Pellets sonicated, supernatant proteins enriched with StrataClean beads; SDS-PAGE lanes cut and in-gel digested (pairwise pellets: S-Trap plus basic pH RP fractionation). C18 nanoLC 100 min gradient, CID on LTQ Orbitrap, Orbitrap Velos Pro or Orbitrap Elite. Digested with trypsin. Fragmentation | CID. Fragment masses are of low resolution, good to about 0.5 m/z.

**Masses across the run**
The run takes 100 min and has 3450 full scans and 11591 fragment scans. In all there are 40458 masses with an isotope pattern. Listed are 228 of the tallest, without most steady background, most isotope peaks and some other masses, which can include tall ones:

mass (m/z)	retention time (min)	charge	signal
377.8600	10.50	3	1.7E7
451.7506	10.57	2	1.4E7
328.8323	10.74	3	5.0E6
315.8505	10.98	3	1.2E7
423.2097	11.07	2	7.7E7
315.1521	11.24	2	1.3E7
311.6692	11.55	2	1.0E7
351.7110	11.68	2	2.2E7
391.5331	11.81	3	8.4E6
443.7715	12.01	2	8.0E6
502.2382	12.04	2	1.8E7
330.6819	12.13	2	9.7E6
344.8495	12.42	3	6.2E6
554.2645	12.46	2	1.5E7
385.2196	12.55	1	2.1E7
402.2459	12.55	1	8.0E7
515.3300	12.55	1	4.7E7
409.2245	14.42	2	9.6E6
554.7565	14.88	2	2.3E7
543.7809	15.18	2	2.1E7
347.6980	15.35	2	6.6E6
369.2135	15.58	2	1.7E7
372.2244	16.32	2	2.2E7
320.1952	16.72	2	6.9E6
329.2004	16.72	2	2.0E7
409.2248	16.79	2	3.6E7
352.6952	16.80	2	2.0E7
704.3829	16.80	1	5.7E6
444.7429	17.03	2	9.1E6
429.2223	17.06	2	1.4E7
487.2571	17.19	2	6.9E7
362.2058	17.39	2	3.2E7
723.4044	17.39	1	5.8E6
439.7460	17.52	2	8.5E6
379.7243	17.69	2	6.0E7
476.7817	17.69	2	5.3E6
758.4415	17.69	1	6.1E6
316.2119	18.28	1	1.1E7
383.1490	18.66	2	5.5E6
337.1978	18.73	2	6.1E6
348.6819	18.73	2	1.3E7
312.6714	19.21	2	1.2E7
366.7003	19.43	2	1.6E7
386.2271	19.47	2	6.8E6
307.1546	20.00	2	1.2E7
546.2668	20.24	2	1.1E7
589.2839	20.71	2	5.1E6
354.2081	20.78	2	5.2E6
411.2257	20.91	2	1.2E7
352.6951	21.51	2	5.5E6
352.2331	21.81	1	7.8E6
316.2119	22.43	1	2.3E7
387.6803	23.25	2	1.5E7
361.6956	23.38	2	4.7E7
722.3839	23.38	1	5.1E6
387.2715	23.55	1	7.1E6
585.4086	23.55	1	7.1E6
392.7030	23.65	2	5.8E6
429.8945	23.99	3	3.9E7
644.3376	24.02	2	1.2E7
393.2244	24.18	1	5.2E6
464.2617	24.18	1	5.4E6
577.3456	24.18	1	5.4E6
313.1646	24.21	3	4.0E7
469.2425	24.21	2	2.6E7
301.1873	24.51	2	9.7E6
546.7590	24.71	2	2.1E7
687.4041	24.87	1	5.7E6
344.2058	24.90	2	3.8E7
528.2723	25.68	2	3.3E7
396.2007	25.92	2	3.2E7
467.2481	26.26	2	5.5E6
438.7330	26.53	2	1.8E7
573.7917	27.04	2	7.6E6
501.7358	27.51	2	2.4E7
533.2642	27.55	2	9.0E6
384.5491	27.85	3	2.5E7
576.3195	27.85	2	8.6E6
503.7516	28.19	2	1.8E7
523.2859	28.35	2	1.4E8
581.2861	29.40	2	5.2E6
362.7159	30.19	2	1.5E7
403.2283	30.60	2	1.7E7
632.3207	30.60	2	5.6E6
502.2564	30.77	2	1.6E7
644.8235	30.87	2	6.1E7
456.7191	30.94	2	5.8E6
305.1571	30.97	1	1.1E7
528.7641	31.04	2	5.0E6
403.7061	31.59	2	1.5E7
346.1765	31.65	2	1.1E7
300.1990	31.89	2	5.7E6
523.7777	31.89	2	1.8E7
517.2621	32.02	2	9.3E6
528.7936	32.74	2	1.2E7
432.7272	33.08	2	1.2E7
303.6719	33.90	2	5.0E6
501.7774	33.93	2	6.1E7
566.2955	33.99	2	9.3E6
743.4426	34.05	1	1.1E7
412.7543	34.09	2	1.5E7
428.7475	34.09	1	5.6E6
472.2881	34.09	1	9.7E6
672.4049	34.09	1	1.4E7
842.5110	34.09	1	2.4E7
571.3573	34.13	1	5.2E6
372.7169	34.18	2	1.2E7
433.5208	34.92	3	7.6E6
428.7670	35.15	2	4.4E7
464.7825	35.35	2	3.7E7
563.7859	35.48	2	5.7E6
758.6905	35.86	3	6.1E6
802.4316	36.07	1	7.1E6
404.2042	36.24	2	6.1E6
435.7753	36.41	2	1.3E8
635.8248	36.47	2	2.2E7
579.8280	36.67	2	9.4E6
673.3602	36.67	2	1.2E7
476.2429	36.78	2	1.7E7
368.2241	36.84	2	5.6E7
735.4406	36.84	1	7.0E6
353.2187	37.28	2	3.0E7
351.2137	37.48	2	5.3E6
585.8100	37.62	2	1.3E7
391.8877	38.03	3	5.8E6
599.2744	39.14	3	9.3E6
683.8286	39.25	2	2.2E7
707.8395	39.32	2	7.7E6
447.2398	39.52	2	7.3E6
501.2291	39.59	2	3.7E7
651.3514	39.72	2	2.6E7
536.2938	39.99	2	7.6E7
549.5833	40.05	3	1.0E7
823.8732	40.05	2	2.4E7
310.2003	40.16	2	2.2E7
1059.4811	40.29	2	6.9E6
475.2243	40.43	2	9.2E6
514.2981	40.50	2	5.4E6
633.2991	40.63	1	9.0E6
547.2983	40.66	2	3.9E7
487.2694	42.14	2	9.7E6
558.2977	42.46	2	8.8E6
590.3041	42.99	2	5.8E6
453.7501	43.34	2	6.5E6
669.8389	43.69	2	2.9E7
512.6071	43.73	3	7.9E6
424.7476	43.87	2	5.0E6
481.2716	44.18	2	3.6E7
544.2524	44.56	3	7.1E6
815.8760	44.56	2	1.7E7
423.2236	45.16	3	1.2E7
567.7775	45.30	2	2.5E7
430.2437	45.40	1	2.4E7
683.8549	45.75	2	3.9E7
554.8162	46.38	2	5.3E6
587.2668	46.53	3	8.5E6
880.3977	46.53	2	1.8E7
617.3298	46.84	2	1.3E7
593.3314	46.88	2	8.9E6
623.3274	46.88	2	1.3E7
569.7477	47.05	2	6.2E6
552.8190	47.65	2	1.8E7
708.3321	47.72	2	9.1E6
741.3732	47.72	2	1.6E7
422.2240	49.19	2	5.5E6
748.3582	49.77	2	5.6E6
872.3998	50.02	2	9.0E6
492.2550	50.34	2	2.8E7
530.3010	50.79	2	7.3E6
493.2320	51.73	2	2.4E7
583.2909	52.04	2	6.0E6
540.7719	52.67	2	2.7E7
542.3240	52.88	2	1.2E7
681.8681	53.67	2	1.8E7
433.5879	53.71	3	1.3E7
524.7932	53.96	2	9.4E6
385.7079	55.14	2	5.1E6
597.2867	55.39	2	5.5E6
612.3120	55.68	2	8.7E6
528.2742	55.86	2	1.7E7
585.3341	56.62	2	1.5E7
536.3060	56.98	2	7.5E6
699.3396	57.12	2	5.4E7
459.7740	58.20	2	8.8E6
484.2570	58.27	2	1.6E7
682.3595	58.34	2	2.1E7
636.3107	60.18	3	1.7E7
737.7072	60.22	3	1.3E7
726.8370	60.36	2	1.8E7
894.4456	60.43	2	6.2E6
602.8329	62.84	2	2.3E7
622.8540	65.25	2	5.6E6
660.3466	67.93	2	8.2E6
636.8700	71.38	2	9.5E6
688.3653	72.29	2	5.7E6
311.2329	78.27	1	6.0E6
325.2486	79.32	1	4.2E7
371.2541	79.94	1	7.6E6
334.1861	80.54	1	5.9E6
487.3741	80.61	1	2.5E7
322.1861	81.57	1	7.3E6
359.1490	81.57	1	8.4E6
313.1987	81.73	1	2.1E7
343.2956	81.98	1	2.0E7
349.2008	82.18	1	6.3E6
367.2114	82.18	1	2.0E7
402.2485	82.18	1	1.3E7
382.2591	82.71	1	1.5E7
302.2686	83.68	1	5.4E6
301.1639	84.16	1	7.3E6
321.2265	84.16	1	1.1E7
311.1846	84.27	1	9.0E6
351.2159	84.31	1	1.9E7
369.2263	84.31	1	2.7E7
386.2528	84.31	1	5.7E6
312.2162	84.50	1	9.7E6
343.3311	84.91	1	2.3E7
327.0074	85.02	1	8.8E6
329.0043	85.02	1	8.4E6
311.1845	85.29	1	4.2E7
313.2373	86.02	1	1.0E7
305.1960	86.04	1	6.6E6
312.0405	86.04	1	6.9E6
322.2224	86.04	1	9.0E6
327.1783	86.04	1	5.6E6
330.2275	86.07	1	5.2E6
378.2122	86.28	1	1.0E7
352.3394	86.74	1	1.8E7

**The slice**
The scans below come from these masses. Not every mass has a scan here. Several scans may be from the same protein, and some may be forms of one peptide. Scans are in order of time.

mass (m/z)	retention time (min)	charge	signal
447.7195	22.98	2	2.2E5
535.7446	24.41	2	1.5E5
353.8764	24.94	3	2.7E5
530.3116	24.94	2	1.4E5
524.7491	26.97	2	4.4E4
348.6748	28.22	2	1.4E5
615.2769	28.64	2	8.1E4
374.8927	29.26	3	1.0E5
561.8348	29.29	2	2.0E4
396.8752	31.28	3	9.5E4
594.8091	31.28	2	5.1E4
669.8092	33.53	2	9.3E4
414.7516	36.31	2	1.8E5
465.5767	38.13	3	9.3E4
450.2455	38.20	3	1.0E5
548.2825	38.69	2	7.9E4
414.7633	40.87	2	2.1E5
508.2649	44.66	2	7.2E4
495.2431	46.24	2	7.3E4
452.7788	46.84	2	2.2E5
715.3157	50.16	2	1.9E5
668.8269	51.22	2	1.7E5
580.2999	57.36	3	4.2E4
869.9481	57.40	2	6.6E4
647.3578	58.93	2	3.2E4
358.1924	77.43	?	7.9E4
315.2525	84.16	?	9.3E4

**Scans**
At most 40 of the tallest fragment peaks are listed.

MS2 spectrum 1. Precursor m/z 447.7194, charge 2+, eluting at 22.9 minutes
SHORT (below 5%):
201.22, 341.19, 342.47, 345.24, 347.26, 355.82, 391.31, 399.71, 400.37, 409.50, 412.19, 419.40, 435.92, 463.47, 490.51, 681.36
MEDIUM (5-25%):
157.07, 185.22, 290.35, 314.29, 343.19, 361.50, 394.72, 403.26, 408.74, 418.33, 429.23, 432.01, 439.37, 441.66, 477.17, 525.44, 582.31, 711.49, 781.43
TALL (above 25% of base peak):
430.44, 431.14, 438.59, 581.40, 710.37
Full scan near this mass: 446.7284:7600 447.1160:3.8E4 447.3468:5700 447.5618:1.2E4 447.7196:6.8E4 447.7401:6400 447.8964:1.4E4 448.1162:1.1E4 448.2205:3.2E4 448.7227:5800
Fragment matches: b2 = 185.22 | y2 = 290.35 | b3 = 314.29 | y3-H2O = 343.19 | y6(2+) = 355.82 | y7(2+) = 391.31 | y4-H2O = 400.37 | y4 = 418.33 | y4 iso1 = 419.40 | precursor-H2O(2+) = 438.59 | y5 = 581.40 | y5 iso1 = 582.31 | y6 = 710.37 | y6 iso1 = 711.49 | y7 = 781.43
Hits:
  LAEYGADR 0.99
Source protein: Electron transfer flavoprotein alpha subunit (SAMN02745229_03518, A0A1M6DFY9, Butyrivibrio fibrisolvens)

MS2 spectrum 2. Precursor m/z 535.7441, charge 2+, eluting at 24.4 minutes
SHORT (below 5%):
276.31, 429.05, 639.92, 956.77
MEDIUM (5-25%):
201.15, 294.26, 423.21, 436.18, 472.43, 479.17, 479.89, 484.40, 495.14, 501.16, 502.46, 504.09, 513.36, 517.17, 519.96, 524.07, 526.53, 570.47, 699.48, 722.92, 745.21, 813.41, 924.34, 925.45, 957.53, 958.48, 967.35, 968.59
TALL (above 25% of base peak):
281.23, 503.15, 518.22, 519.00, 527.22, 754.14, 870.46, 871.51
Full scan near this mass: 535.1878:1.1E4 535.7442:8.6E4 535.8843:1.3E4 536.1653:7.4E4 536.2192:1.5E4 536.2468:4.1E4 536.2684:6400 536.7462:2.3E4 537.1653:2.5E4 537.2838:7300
Fragment matches: b2 = 201.15 | y2 = 276.31 | y3 = 423.21 | y8(2+) = 479.17 | b5-NH3 = 484.40 | b5 = 501.16 | precursor-H2O(2+) = 527.22 | y4 = 570.47 | y5 = 699.48 | y6 = 813.41 | y7 = 870.46 | y7 iso1 = 871.51 | b8 = 924.34 | y8 = 957.53
Hits:
  LSGNEM(+15.99)FEK 0.99
Source protein: Arginine--tRNA ligase (argS, A0A1M5ZLJ9, Butyrivibrio fibrisolvens)

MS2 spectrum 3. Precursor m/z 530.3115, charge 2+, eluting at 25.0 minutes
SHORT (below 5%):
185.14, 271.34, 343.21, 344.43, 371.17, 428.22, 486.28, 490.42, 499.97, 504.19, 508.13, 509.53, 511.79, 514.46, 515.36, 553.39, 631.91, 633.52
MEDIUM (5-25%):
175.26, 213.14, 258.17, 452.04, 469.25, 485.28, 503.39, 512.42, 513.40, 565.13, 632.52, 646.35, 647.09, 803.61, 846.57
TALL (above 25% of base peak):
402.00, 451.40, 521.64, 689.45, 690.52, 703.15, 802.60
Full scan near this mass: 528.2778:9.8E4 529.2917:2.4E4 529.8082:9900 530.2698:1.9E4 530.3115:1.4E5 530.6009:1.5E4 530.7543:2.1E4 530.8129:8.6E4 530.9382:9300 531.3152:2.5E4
Fragment matches: y1 = 175.26 | b3 = 258.17 | b4 = 371.17 | y7(2+) = 402.00 | b5 = 428.22 | y8(2+) = 451.40 | y4 = 503.39 | precursor-H2O(2+) = 521.64 | y5 = 632.52 | y5 iso1 = 633.52 | y6 = 689.45 | y6 iso1 = 690.52 | y7 = 802.60 | y7 iso1 = 803.61
Hits:
  SAVIGESLKR 0.99
Source protein: Arginine--tRNA ligase (argS, A0A1M5ZLJ9, Butyrivibrio fibrisolvens)

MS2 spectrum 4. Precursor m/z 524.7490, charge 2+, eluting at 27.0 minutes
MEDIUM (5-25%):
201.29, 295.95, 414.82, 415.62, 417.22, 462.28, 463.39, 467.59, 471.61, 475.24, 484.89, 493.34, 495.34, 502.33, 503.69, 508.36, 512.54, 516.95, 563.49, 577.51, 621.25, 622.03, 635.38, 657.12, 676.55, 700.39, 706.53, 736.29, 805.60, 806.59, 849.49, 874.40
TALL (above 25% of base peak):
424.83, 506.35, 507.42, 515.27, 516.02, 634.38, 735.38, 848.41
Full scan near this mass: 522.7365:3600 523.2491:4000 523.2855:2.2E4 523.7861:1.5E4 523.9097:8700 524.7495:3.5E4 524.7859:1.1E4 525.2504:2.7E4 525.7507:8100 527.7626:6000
Fragment matches: b2 = 201.29 | y8(2+) = 424.83 | y4 = 462.28 | y9(2+) = 475.24 | precursor-H2O(2+) = 516.02 | y5 = 577.51 | y6 = 634.38 | y6 iso1 = 635.38 | y7 = 735.38 | y7 iso1 = 736.29 | y8 = 848.41 | y8 iso1 = 849.49 | b9 = 874.40
Hits:
  VTITGDN(+0.98)GDR 0.95
Source protein: alpha-L-rhamnosidase (SAMN02745229_01131, A0A1M5WRS6, Butyrivibrio fibrisolvens)

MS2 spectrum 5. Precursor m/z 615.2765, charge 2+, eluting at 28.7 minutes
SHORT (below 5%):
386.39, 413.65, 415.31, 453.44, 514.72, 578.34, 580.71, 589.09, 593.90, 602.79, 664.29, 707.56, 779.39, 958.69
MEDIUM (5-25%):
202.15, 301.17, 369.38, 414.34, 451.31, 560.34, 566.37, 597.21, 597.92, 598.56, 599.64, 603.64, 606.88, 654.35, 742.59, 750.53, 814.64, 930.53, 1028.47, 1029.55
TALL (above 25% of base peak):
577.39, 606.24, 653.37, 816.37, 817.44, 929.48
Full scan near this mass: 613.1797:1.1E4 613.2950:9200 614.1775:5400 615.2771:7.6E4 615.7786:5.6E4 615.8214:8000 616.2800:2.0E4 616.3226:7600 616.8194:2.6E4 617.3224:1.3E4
Fragment matches: b2 = 202.15 | b3 = 301.17 | a4 = 386.39 | b4 = 414.34 | b4 iso1 = 415.31 | y3 = 451.31 | y8(2+) = 514.72 | b5-NH3 = 560.34 | y4 = 566.37 | b5 = 577.39 | b5 iso1 = 578.34 | precursor-H2O(2+) = 606.24 | y5 = 653.37 | y5 iso1 = 654.35 | b6 = 664.29 | b7 = 779.39 | y6 = 816.37 | y6 iso1 = 817.44 | y7 = 929.48 | y7 iso1 = 930.53 | y8 = 1028.47 | y8 iso1 = 1029.55
Hits:
  SNVIYSDM(+15.99)ER 0.99
Source protein: alpha-L-rhamnosidase (SAMN02745229_01131, A0A1M5WRS6, Butyrivibrio fibrisolvens)

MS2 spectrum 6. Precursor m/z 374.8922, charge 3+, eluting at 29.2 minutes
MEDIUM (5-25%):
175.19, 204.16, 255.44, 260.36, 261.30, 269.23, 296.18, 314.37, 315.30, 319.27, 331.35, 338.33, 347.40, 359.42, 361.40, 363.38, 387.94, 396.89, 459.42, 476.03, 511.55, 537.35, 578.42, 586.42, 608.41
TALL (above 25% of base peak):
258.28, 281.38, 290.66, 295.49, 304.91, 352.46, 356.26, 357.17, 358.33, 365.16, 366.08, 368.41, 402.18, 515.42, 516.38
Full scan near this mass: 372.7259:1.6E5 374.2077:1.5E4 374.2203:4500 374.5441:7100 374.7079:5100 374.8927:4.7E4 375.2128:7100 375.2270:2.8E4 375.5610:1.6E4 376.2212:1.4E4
Fragment matches: y5(2+) = 258.28 | y2 or b5-H2O(2+) = 260.36 | b5(2+) = 269.23 | b6(2+) = 304.91 | y3 = 331.35 | b7(2+) = 361.40 | b8-H2O(2+) = 387.94 | b8(2+) = 396.89 | y4 = 402.18 | y9(2+) = 476.03 | y10(2+) = 511.55 | y5 = 515.42 | y5 iso1 = 516.38 | b5 = 537.35 | y6 = 586.42 | b6 = 608.41
Hits:
  TAHQVALAALK 0.99
Source protein: Arginine--tRNA ligase (argS, A0A1M5ZLJ9, Butyrivibrio fibrisolvens)

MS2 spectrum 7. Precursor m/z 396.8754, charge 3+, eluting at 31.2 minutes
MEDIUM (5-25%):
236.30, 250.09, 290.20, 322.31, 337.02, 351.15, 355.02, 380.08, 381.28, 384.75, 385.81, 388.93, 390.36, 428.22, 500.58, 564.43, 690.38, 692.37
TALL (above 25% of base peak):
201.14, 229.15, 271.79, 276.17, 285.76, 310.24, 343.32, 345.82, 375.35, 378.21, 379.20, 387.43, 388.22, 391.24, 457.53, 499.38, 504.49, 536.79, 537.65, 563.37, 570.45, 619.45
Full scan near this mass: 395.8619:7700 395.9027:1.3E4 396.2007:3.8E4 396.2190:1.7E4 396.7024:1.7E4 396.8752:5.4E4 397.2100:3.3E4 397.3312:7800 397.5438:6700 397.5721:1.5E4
Fragment matches: b5(2+) = 250.09 | y2 = 276.17 | b6(2+) = 285.76 | y5(2+) = 310.24 | b7(2+) = 343.32 | y6(2+) = 345.82 | y7(2+) = 381.28 | y3 = 391.24 | b4 = 428.22 | b9(2+) = 457.53 | b5 = 499.38 | b5 iso1 = 500.58 | y4 = 504.49 | b6 = 570.45 | y5 = 619.45 | y6 = 690.38
Hits:
  AKDLAADLDEK 0.99
Source protein: Electron transfer flavoprotein alpha subunit (SAMN02745229_03518, A0A1M6DFY9, Butyrivibrio fibrisolvens)

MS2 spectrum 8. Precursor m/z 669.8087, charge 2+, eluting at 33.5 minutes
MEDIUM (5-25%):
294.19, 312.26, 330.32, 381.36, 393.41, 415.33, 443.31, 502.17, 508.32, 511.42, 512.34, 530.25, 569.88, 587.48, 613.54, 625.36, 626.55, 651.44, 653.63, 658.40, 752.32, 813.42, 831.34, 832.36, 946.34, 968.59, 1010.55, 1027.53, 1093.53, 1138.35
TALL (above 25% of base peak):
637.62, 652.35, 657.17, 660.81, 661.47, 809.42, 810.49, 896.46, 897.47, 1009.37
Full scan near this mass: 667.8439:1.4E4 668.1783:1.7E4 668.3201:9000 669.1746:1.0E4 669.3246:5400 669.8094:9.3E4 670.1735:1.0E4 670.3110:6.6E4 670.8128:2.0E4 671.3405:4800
Fragment matches: y2 = 294.19 | b3-H2O = 312.26 | b3 = 330.32 | y3 = 393.41 | a4 = 415.33 | b4 = 443.31 | a5 = 502.17 | y4 = 508.32 | b5-H2O = 512.34 | b5 = 530.25 | y10(2+) = 569.88 | b6 = 587.48 | y11(2+) = 613.54 | y5 = 637.62 | precursor-H2O(2+) = 660.81 | y6 = 752.32 | y7 = 809.42 | y7 iso1 = 810.49 | b8-H2O = 813.42 | b8 = 831.34 | b8 iso1 = 832.36 | y8 = 896.46 | y8 iso1 = 897.47 | b9 = 946.34 | y9 = 1009.37 | y9 iso1 = 1010.55 | b10-H2O = 1027.53
Hits:
  LSELSGDEDVM(+15.99)K 0.99
Source protein: alpha-L-rhamnosidase (SAMN02745229_01131, A0A1M5WRS6, Butyrivibrio fibrisolvens)

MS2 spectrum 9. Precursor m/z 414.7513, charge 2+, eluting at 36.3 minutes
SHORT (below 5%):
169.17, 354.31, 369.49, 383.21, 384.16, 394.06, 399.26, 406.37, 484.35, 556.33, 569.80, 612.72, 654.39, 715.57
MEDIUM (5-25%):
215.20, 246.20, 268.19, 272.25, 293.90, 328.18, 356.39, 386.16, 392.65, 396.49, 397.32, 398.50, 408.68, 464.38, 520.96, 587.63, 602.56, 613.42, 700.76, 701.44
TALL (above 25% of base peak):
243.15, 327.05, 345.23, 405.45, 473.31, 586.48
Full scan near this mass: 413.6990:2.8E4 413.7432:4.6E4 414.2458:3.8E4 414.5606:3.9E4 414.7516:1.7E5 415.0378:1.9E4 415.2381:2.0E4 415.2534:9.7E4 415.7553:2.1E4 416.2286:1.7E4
Fragment matches: a2 = 215.20 | b2 = 243.15 | y2 = 246.20 | y5(2+) = 293.90 | y3 = 345.23 | b3 = 356.39 | precursor-H2O(2+) = 405.45 | y4 = 473.31 | b4 = 484.35 | y5 = 586.48 | y5 iso1 = 587.63 | b6 = 654.39 | y6 = 715.57
Hits:
  LEIQVAR 0.95
Source protein: alpha-L-rhamnosidase (SAMN02745229_01131, A0A1M5WRS6, Butyrivibrio fibrisolvens)

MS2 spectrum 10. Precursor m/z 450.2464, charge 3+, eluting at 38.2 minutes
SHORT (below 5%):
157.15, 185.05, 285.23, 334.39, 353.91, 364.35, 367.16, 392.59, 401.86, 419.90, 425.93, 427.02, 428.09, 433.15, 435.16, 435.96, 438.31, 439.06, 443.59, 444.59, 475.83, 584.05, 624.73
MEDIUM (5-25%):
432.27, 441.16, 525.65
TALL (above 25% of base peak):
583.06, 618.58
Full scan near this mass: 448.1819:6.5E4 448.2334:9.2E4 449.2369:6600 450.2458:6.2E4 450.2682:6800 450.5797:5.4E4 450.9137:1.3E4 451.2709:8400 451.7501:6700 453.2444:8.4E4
Fragment matches: b2 = 185.05 | y8(2+) = 475.83 | y9(2+) = 525.65 | y10(2+) = 583.06 | y11(2+) = 618.58
Hits:
  IADVDRYNALAK 0.90
Source protein: alpha-L-rhamnosidase (SAMN02745229_01131, A0A1M5WRS6, Butyrivibrio fibrisolvens)

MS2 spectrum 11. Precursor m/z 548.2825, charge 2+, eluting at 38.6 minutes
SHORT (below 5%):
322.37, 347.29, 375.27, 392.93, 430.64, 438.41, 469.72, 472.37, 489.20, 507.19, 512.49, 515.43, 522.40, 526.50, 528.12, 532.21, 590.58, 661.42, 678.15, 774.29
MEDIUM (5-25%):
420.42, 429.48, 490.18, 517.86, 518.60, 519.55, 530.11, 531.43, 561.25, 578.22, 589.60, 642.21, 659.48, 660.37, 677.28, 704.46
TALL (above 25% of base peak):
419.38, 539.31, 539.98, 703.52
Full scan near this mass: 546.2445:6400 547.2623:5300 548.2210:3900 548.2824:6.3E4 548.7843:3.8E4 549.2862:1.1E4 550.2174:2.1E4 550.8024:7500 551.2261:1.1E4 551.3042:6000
Fragment matches: b4-H2O = 375.27 | y3 = 419.38 | y3 iso1 = 420.42 | b5-H2O = 489.20 | b5-NH3 = 490.18 | b5 = 507.19 | precursor-H2O(2+) = 539.31 | b6-NH3 = 561.25 | b6 = 578.22 | b7-H2O = 659.48 | b7 = 677.28 | b7 iso1 = 678.15 | y6 = 703.52 | y6 iso1 = 704.46
Hits:
  YGTANAVPFR 0.99
Source protein: Membrane protease subunit, stomatin/prohibitin family, contains C-terminal Zn-ribbon domain (SAMN02745229_00391, A0A1M5ST47, Butyrivibrio fibrisolvens)

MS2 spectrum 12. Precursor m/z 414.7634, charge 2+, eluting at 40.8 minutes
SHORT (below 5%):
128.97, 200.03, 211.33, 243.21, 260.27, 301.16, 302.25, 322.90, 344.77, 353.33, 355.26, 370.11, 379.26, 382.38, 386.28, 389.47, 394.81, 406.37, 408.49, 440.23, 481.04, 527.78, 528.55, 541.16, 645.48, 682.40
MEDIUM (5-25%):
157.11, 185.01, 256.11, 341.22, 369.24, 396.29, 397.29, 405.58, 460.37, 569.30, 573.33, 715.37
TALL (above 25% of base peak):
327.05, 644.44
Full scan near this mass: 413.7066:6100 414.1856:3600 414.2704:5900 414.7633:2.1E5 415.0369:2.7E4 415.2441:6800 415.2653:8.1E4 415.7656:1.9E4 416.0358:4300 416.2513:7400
Fragment matches: a2 = 157.11 | b2 = 185.01 | b3 = 256.11 | y2 = 260.27 | y6(2+) = 322.90 | a4 = 341.22 | b4 = 369.24 | b4 iso1 = 370.11 | precursor-H2O(2+) = 405.58 | b5 = 440.23 | y4 = 460.37 | b6 = 569.30 | y5 = 573.33 | y6 = 644.44 | y6 iso1 = 645.48 | b7 = 682.40 | y7 = 715.37
Hits:
  LAAIAELK 0.99
Source protein: alpha-L-rhamnosidase (SAMN02745229_01131, A0A1M5WRS6, Butyrivibrio fibrisolvens)

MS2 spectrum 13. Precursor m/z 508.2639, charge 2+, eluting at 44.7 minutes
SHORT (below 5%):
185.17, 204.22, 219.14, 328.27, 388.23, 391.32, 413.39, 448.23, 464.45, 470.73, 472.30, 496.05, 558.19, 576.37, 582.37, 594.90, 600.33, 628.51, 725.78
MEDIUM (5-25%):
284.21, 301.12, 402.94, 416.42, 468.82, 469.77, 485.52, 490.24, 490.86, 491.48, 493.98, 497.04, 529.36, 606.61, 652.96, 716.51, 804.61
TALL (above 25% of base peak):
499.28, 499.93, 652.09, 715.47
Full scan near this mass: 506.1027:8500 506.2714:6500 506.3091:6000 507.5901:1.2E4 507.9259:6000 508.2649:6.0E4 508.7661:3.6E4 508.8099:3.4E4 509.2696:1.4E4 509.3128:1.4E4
Fragment matches: y2 = 204.22 | b2-NH3 = 284.21 | b2 = 301.12 | b3 = 388.23 | y4 = 416.42 | precursor-H2O(2+) = 499.28 | y5 = 529.36 | b5-H2O = 582.37 | b5 = 600.33 | y6 = 628.51 | y7 = 715.47 | y7 iso1 = 716.51
Hits:
  WNSVLPDGK 0.99
Source protein: alpha-L-rhamnosidase (SAMN02745229_01131, A0A1M5WRS6, Butyrivibrio fibrisolvens)

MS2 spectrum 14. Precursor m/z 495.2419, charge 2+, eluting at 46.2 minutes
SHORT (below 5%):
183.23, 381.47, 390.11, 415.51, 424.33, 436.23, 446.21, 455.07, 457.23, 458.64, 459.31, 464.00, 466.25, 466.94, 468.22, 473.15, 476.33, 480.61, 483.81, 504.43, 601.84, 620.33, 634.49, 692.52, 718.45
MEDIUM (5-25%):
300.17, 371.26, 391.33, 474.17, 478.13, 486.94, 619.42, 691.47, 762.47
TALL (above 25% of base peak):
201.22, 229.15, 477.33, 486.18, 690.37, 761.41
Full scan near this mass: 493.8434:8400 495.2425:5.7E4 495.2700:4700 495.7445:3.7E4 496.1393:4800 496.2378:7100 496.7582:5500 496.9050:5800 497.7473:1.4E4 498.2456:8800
Compared with scan 7, this peptide measures about 199.14 Da lighter. Shared peaks include that scan's y3, y4, y5 and y6. Shifted by that mass: scan 7's b4 to 229.15 (b2 here), b5 to 300.17 (b3 here), b6 to 371.26 (b4 here).
Fragment matches: a2 = 201.22 | b2 = 229.15 | b3 = 300.17 | b4 = 371.26 | y3 = 391.33 | b5-H2O = 468.22 | y4 = 504.43 | y5 = 619.42 | y5 iso1 = 620.33 | y6 = 690.37 | y6 iso1 = 691.47 | y7 = 761.41 | y7 iso1 = 762.47
Hits:
  DLAADLDEK 0.99
Source protein: Electron transfer flavoprotein alpha subunit (SAMN02745229_03518, A0A1M6DFY9, Butyrivibrio fibrisolvens)

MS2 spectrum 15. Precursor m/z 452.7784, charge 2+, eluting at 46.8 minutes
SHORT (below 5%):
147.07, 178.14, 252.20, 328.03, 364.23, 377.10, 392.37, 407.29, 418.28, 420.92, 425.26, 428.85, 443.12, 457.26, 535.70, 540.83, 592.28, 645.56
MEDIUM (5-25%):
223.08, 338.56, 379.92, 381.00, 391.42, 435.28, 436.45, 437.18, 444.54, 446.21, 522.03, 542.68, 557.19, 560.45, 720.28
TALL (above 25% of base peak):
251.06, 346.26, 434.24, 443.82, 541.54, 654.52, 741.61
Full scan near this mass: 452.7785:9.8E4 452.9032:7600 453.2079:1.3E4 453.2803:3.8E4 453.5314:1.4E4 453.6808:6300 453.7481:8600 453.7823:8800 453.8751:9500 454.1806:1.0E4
Fragment matches: y1 = 147.07 | a2 or y4(2+) = 223.08 | b2 = 251.06 | b3-H2O = 346.26 | b3 = 364.23 | precursor-H2O(2+) = 443.82 | y5 = 541.54 | y5 iso1 = 542.68 | b5 = 560.45 | y6 = 654.52 | y7 = 741.61
Hits:
  YSIPVVVK 0.90
Source protein: alpha-L-rhamnosidase (SAMN02745229_01131, A0A1M5WRS6, Butyrivibrio fibrisolvens)

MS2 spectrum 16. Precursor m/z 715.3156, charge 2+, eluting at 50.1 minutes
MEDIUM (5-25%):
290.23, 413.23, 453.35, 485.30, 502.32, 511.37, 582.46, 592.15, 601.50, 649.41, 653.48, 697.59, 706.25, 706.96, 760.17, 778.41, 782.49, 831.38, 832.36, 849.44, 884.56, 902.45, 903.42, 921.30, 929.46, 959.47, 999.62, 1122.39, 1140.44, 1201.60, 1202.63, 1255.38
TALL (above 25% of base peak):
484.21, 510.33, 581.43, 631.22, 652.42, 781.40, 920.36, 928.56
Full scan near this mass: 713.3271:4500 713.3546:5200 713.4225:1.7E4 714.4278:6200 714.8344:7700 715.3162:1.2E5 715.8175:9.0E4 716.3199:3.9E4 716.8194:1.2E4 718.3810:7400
Fragment matches: y2 = 290.23 | b4-H2O = 413.23 | y3 = 453.35 | b5-H2O = 484.21 | b5-H2O iso1 = 485.30 | b5 = 502.32 | y4 = 510.33 | y4 iso1 = 511.37 | y5 = 581.43 | y5 iso1 = 582.46 | y11(2+) = 601.50 | b6 = 649.41 | y6 = 652.42 | y6 iso1 = 653.48 | precursor-H2O(2+) = 706.25 | b7 = 778.41 | y7 = 781.40 | y7 iso1 = 782.49 | b8-H2O = 831.38 | b8-H2O iso1 = 832.36 | b8 = 849.44 | b9-H2O = 902.45 | b9 = 920.36 | b9 iso1 = 921.30 | y8 = 928.56 | y8 iso1 = 929.46 | b10-H2O = 959.47 | y9 = 999.62 | b11 = 1140.44 | y11 = 1201.60 | y11 iso1 = 1202.63
Hits:
  EVSDAFEAAGYDR 0.99
Source protein: Arginine--tRNA ligase (argS, A0A1M5ZLJ9, Butyrivibrio fibrisolvens)

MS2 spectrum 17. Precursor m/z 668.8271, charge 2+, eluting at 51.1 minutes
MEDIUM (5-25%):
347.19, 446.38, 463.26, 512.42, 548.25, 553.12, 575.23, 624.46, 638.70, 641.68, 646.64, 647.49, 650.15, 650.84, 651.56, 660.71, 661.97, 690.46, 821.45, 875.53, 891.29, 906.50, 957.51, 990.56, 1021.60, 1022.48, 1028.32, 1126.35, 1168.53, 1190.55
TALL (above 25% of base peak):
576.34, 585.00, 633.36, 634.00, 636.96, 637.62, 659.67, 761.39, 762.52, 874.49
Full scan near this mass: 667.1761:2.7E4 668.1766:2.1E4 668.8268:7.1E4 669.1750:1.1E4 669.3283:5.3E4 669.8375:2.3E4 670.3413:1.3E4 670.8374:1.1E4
Fragment matches: y3 = 347.19 | y4 = 446.38 | b4 = 463.26 | a5 = 548.25 | y5 = 575.23 | b5 = 576.34 | y10(2+) = 585.00 | y11-H2O(2+) = 624.46 | y11(2+) = 633.36 | precursor-H2O(2+) = 659.67 | y6 = 690.46 | y7 = 761.39 | y8 = 874.49 | y8 iso1 = 875.53 | b8 = 891.29 | b9 = 990.56 | y9 = 1021.60 | y9 iso1 = 1022.48 | y10 = 1168.53 | b11 = 1190.55
Hits:
  APFM(+15.99)IADEVAEK 0.99
Source protein: Arginine--tRNA ligase (argS, A0A1M5ZLJ9, Butyrivibrio fibrisolvens)

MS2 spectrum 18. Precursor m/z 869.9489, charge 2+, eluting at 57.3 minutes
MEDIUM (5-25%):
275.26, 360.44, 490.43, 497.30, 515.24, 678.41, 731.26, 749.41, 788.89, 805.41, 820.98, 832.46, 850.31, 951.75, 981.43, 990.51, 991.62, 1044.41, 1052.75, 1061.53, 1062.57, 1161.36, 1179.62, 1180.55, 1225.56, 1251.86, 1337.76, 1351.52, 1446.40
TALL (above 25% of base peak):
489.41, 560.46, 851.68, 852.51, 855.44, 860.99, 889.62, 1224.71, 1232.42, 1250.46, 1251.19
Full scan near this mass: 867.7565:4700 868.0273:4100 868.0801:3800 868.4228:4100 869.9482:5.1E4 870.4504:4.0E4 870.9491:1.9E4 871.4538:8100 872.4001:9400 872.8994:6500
Fragment matches: y2 = 275.26 | y4 = 489.41 | y4 iso1 = 490.43 | b6-H2O = 497.30 | b6 = 515.24 | y5 = 560.46 | b7 = 678.41 | b8 = 749.41 | b9-H2O = 832.46 | b9 = 850.31 | precursor-H2O(2+) = 860.99 | y8 = 889.62 | b10 = 951.75 | y9 = 990.51 | y9 iso1 = 991.62 | y10 = 1061.53 | y10 iso1 = 1062.57 | b12 = 1179.62 | b12 iso1 = 1180.55 | y11 = 1224.71 | y11 iso1 = 1225.56 | b13 = 1250.46 | y12 = 1337.76 | b14 = 1351.52
Hits:
  SDGAALYATTDLATIQK 0.99
Source protein: Arginine--tRNA ligase (argS, A0A1M5ZLJ9, Butyrivibrio fibrisolvens)

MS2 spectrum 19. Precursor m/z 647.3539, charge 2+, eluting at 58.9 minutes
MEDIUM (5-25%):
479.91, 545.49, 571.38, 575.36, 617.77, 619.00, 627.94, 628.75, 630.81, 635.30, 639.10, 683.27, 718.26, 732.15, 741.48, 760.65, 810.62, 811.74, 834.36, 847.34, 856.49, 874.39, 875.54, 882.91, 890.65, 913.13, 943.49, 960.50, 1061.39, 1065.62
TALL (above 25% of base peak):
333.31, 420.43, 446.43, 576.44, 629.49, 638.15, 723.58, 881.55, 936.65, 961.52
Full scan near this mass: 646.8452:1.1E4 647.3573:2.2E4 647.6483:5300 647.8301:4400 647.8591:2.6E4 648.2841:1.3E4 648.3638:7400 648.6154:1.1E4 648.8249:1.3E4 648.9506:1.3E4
Fragment matches: y3 = 333.31 | y4 = 420.43 | b6 = 571.38 | y6 = 576.44 | precursor-H2O(2+) = 638.15 | y7 = 723.58 | y8 = 810.62 | b9-H2O = 856.49 | b9 = 874.39 | y9 = 881.55 | b10-H2O = 943.49 | b10 = 961.52
Hits:
  GIEIASFGVSSVK 0.99
Source protein: Membrane protease subunit, stomatin/prohibitin family, contains C-terminal Zn-ribbon domain (SAMN02745229_00391, A0A1M5ST47, Butyrivibrio fibrisolvens)

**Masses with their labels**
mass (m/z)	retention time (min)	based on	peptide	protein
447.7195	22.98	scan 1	LAEYGADR	Electron transfer flavoprotein alpha subunit (A0A1M6DFY9)
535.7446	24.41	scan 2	LSGNEM(+15.99)FEK	argS
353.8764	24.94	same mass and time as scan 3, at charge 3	SAVIGESLKR	argS
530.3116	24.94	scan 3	SAVIGESLKR	argS
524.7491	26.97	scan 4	VTITGDN(+0.98)GDR	alpha-L-rhamnosidase (A0A1M5WRS6)
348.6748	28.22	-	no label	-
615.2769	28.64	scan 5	SNVIYSDM(+15.99)ER	alpha-L-rhamnosidase (A0A1M5WRS6)
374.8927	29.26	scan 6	TAHQVALAALK	argS
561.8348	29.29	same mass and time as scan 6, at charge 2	TAHQVALAALK	argS
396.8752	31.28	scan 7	AKDLAADLDEK	Electron transfer flavoprotein alpha subunit (A0A1M6DFY9)
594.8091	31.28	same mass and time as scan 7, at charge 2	AKDLAADLDEK	Electron transfer flavoprotein alpha subunit (A0A1M6DFY9)
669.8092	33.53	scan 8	LSELSGDEDVM(+15.99)K	alpha-L-rhamnosidase (A0A1M5WRS6)
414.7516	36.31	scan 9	LEIQVAR	alpha-L-rhamnosidase (A0A1M5WRS6)
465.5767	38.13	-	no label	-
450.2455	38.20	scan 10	IADVDRYNALAK	alpha-L-rhamnosidase (A0A1M5WRS6)
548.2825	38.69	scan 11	YGTANAVPFR	Membrane protease subunit, stomatin/prohibitin family, contains C-terminal Zn-ribbon domain (A0A1M5ST47)
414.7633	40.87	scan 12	LAAIAELK	alpha-L-rhamnosidase (A0A1M5WRS6)
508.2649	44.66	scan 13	WNSVLPDGK	alpha-L-rhamnosidase (A0A1M5WRS6)
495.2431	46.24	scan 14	DLAADLDEK	Electron transfer flavoprotein alpha subunit (A0A1M6DFY9)
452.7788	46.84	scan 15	YSIPVVVK	alpha-L-rhamnosidase (A0A1M5WRS6)
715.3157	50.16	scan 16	EVSDAFEAAGYDR	argS
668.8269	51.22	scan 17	APFM(+15.99)IADEVAEK	argS
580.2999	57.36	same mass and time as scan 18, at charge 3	SDGAALYATTDLATIQK	argS
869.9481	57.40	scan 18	SDGAALYATTDLATIQK	argS
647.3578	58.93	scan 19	GIEIASFGVSSVK	Membrane protease subunit, stomatin/prohibitin family, contains C-terminal Zn-ribbon domain (A0A1M5ST47)
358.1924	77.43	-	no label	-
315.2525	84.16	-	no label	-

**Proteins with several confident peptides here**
- Scans 1, 7 and 14: 3 peptides of Electron transfer flavoprotein alpha subunit (SAMN02745229_03518, A0A1M6DFY9, Butyrivibrio fibrisolvens). These scans cover residues 31-41 and 59-66 of its 351 residues.
- Scans 2, 3, 6, 16, 17 and 18: 6 peptides of Arginine--tRNA ligase (argS, A0A1M5ZLJ9, Butyrivibrio fibrisolvens). These scans cover residues 11-23, 54-74, 136-145, 318-334 and 431-441 of its 590 residues.
- Scans 4, 5, 8, 9, 10, 12, 13 and 15: 8 peptides of alpha-L-rhamnosidase (SAMN02745229_01131, A0A1M5WRS6, Butyrivibrio fibrisolvens). These scans cover residues 82-91, 190-196, 215-222, 282-289, 395-404, 602-613, 718-726 and 867-878 of its 932 residues.
- Scans 11 and 19: 2 peptides of Membrane protease subunit, stomatin/prohibitin family, contains C-terminal Zn-ribbon domain (SAMN02745229_00391, A0A1M5ST47, Butyrivibrio fibrisolvens). These scans cover residues 142-151 and 251-263 of its 453 residues.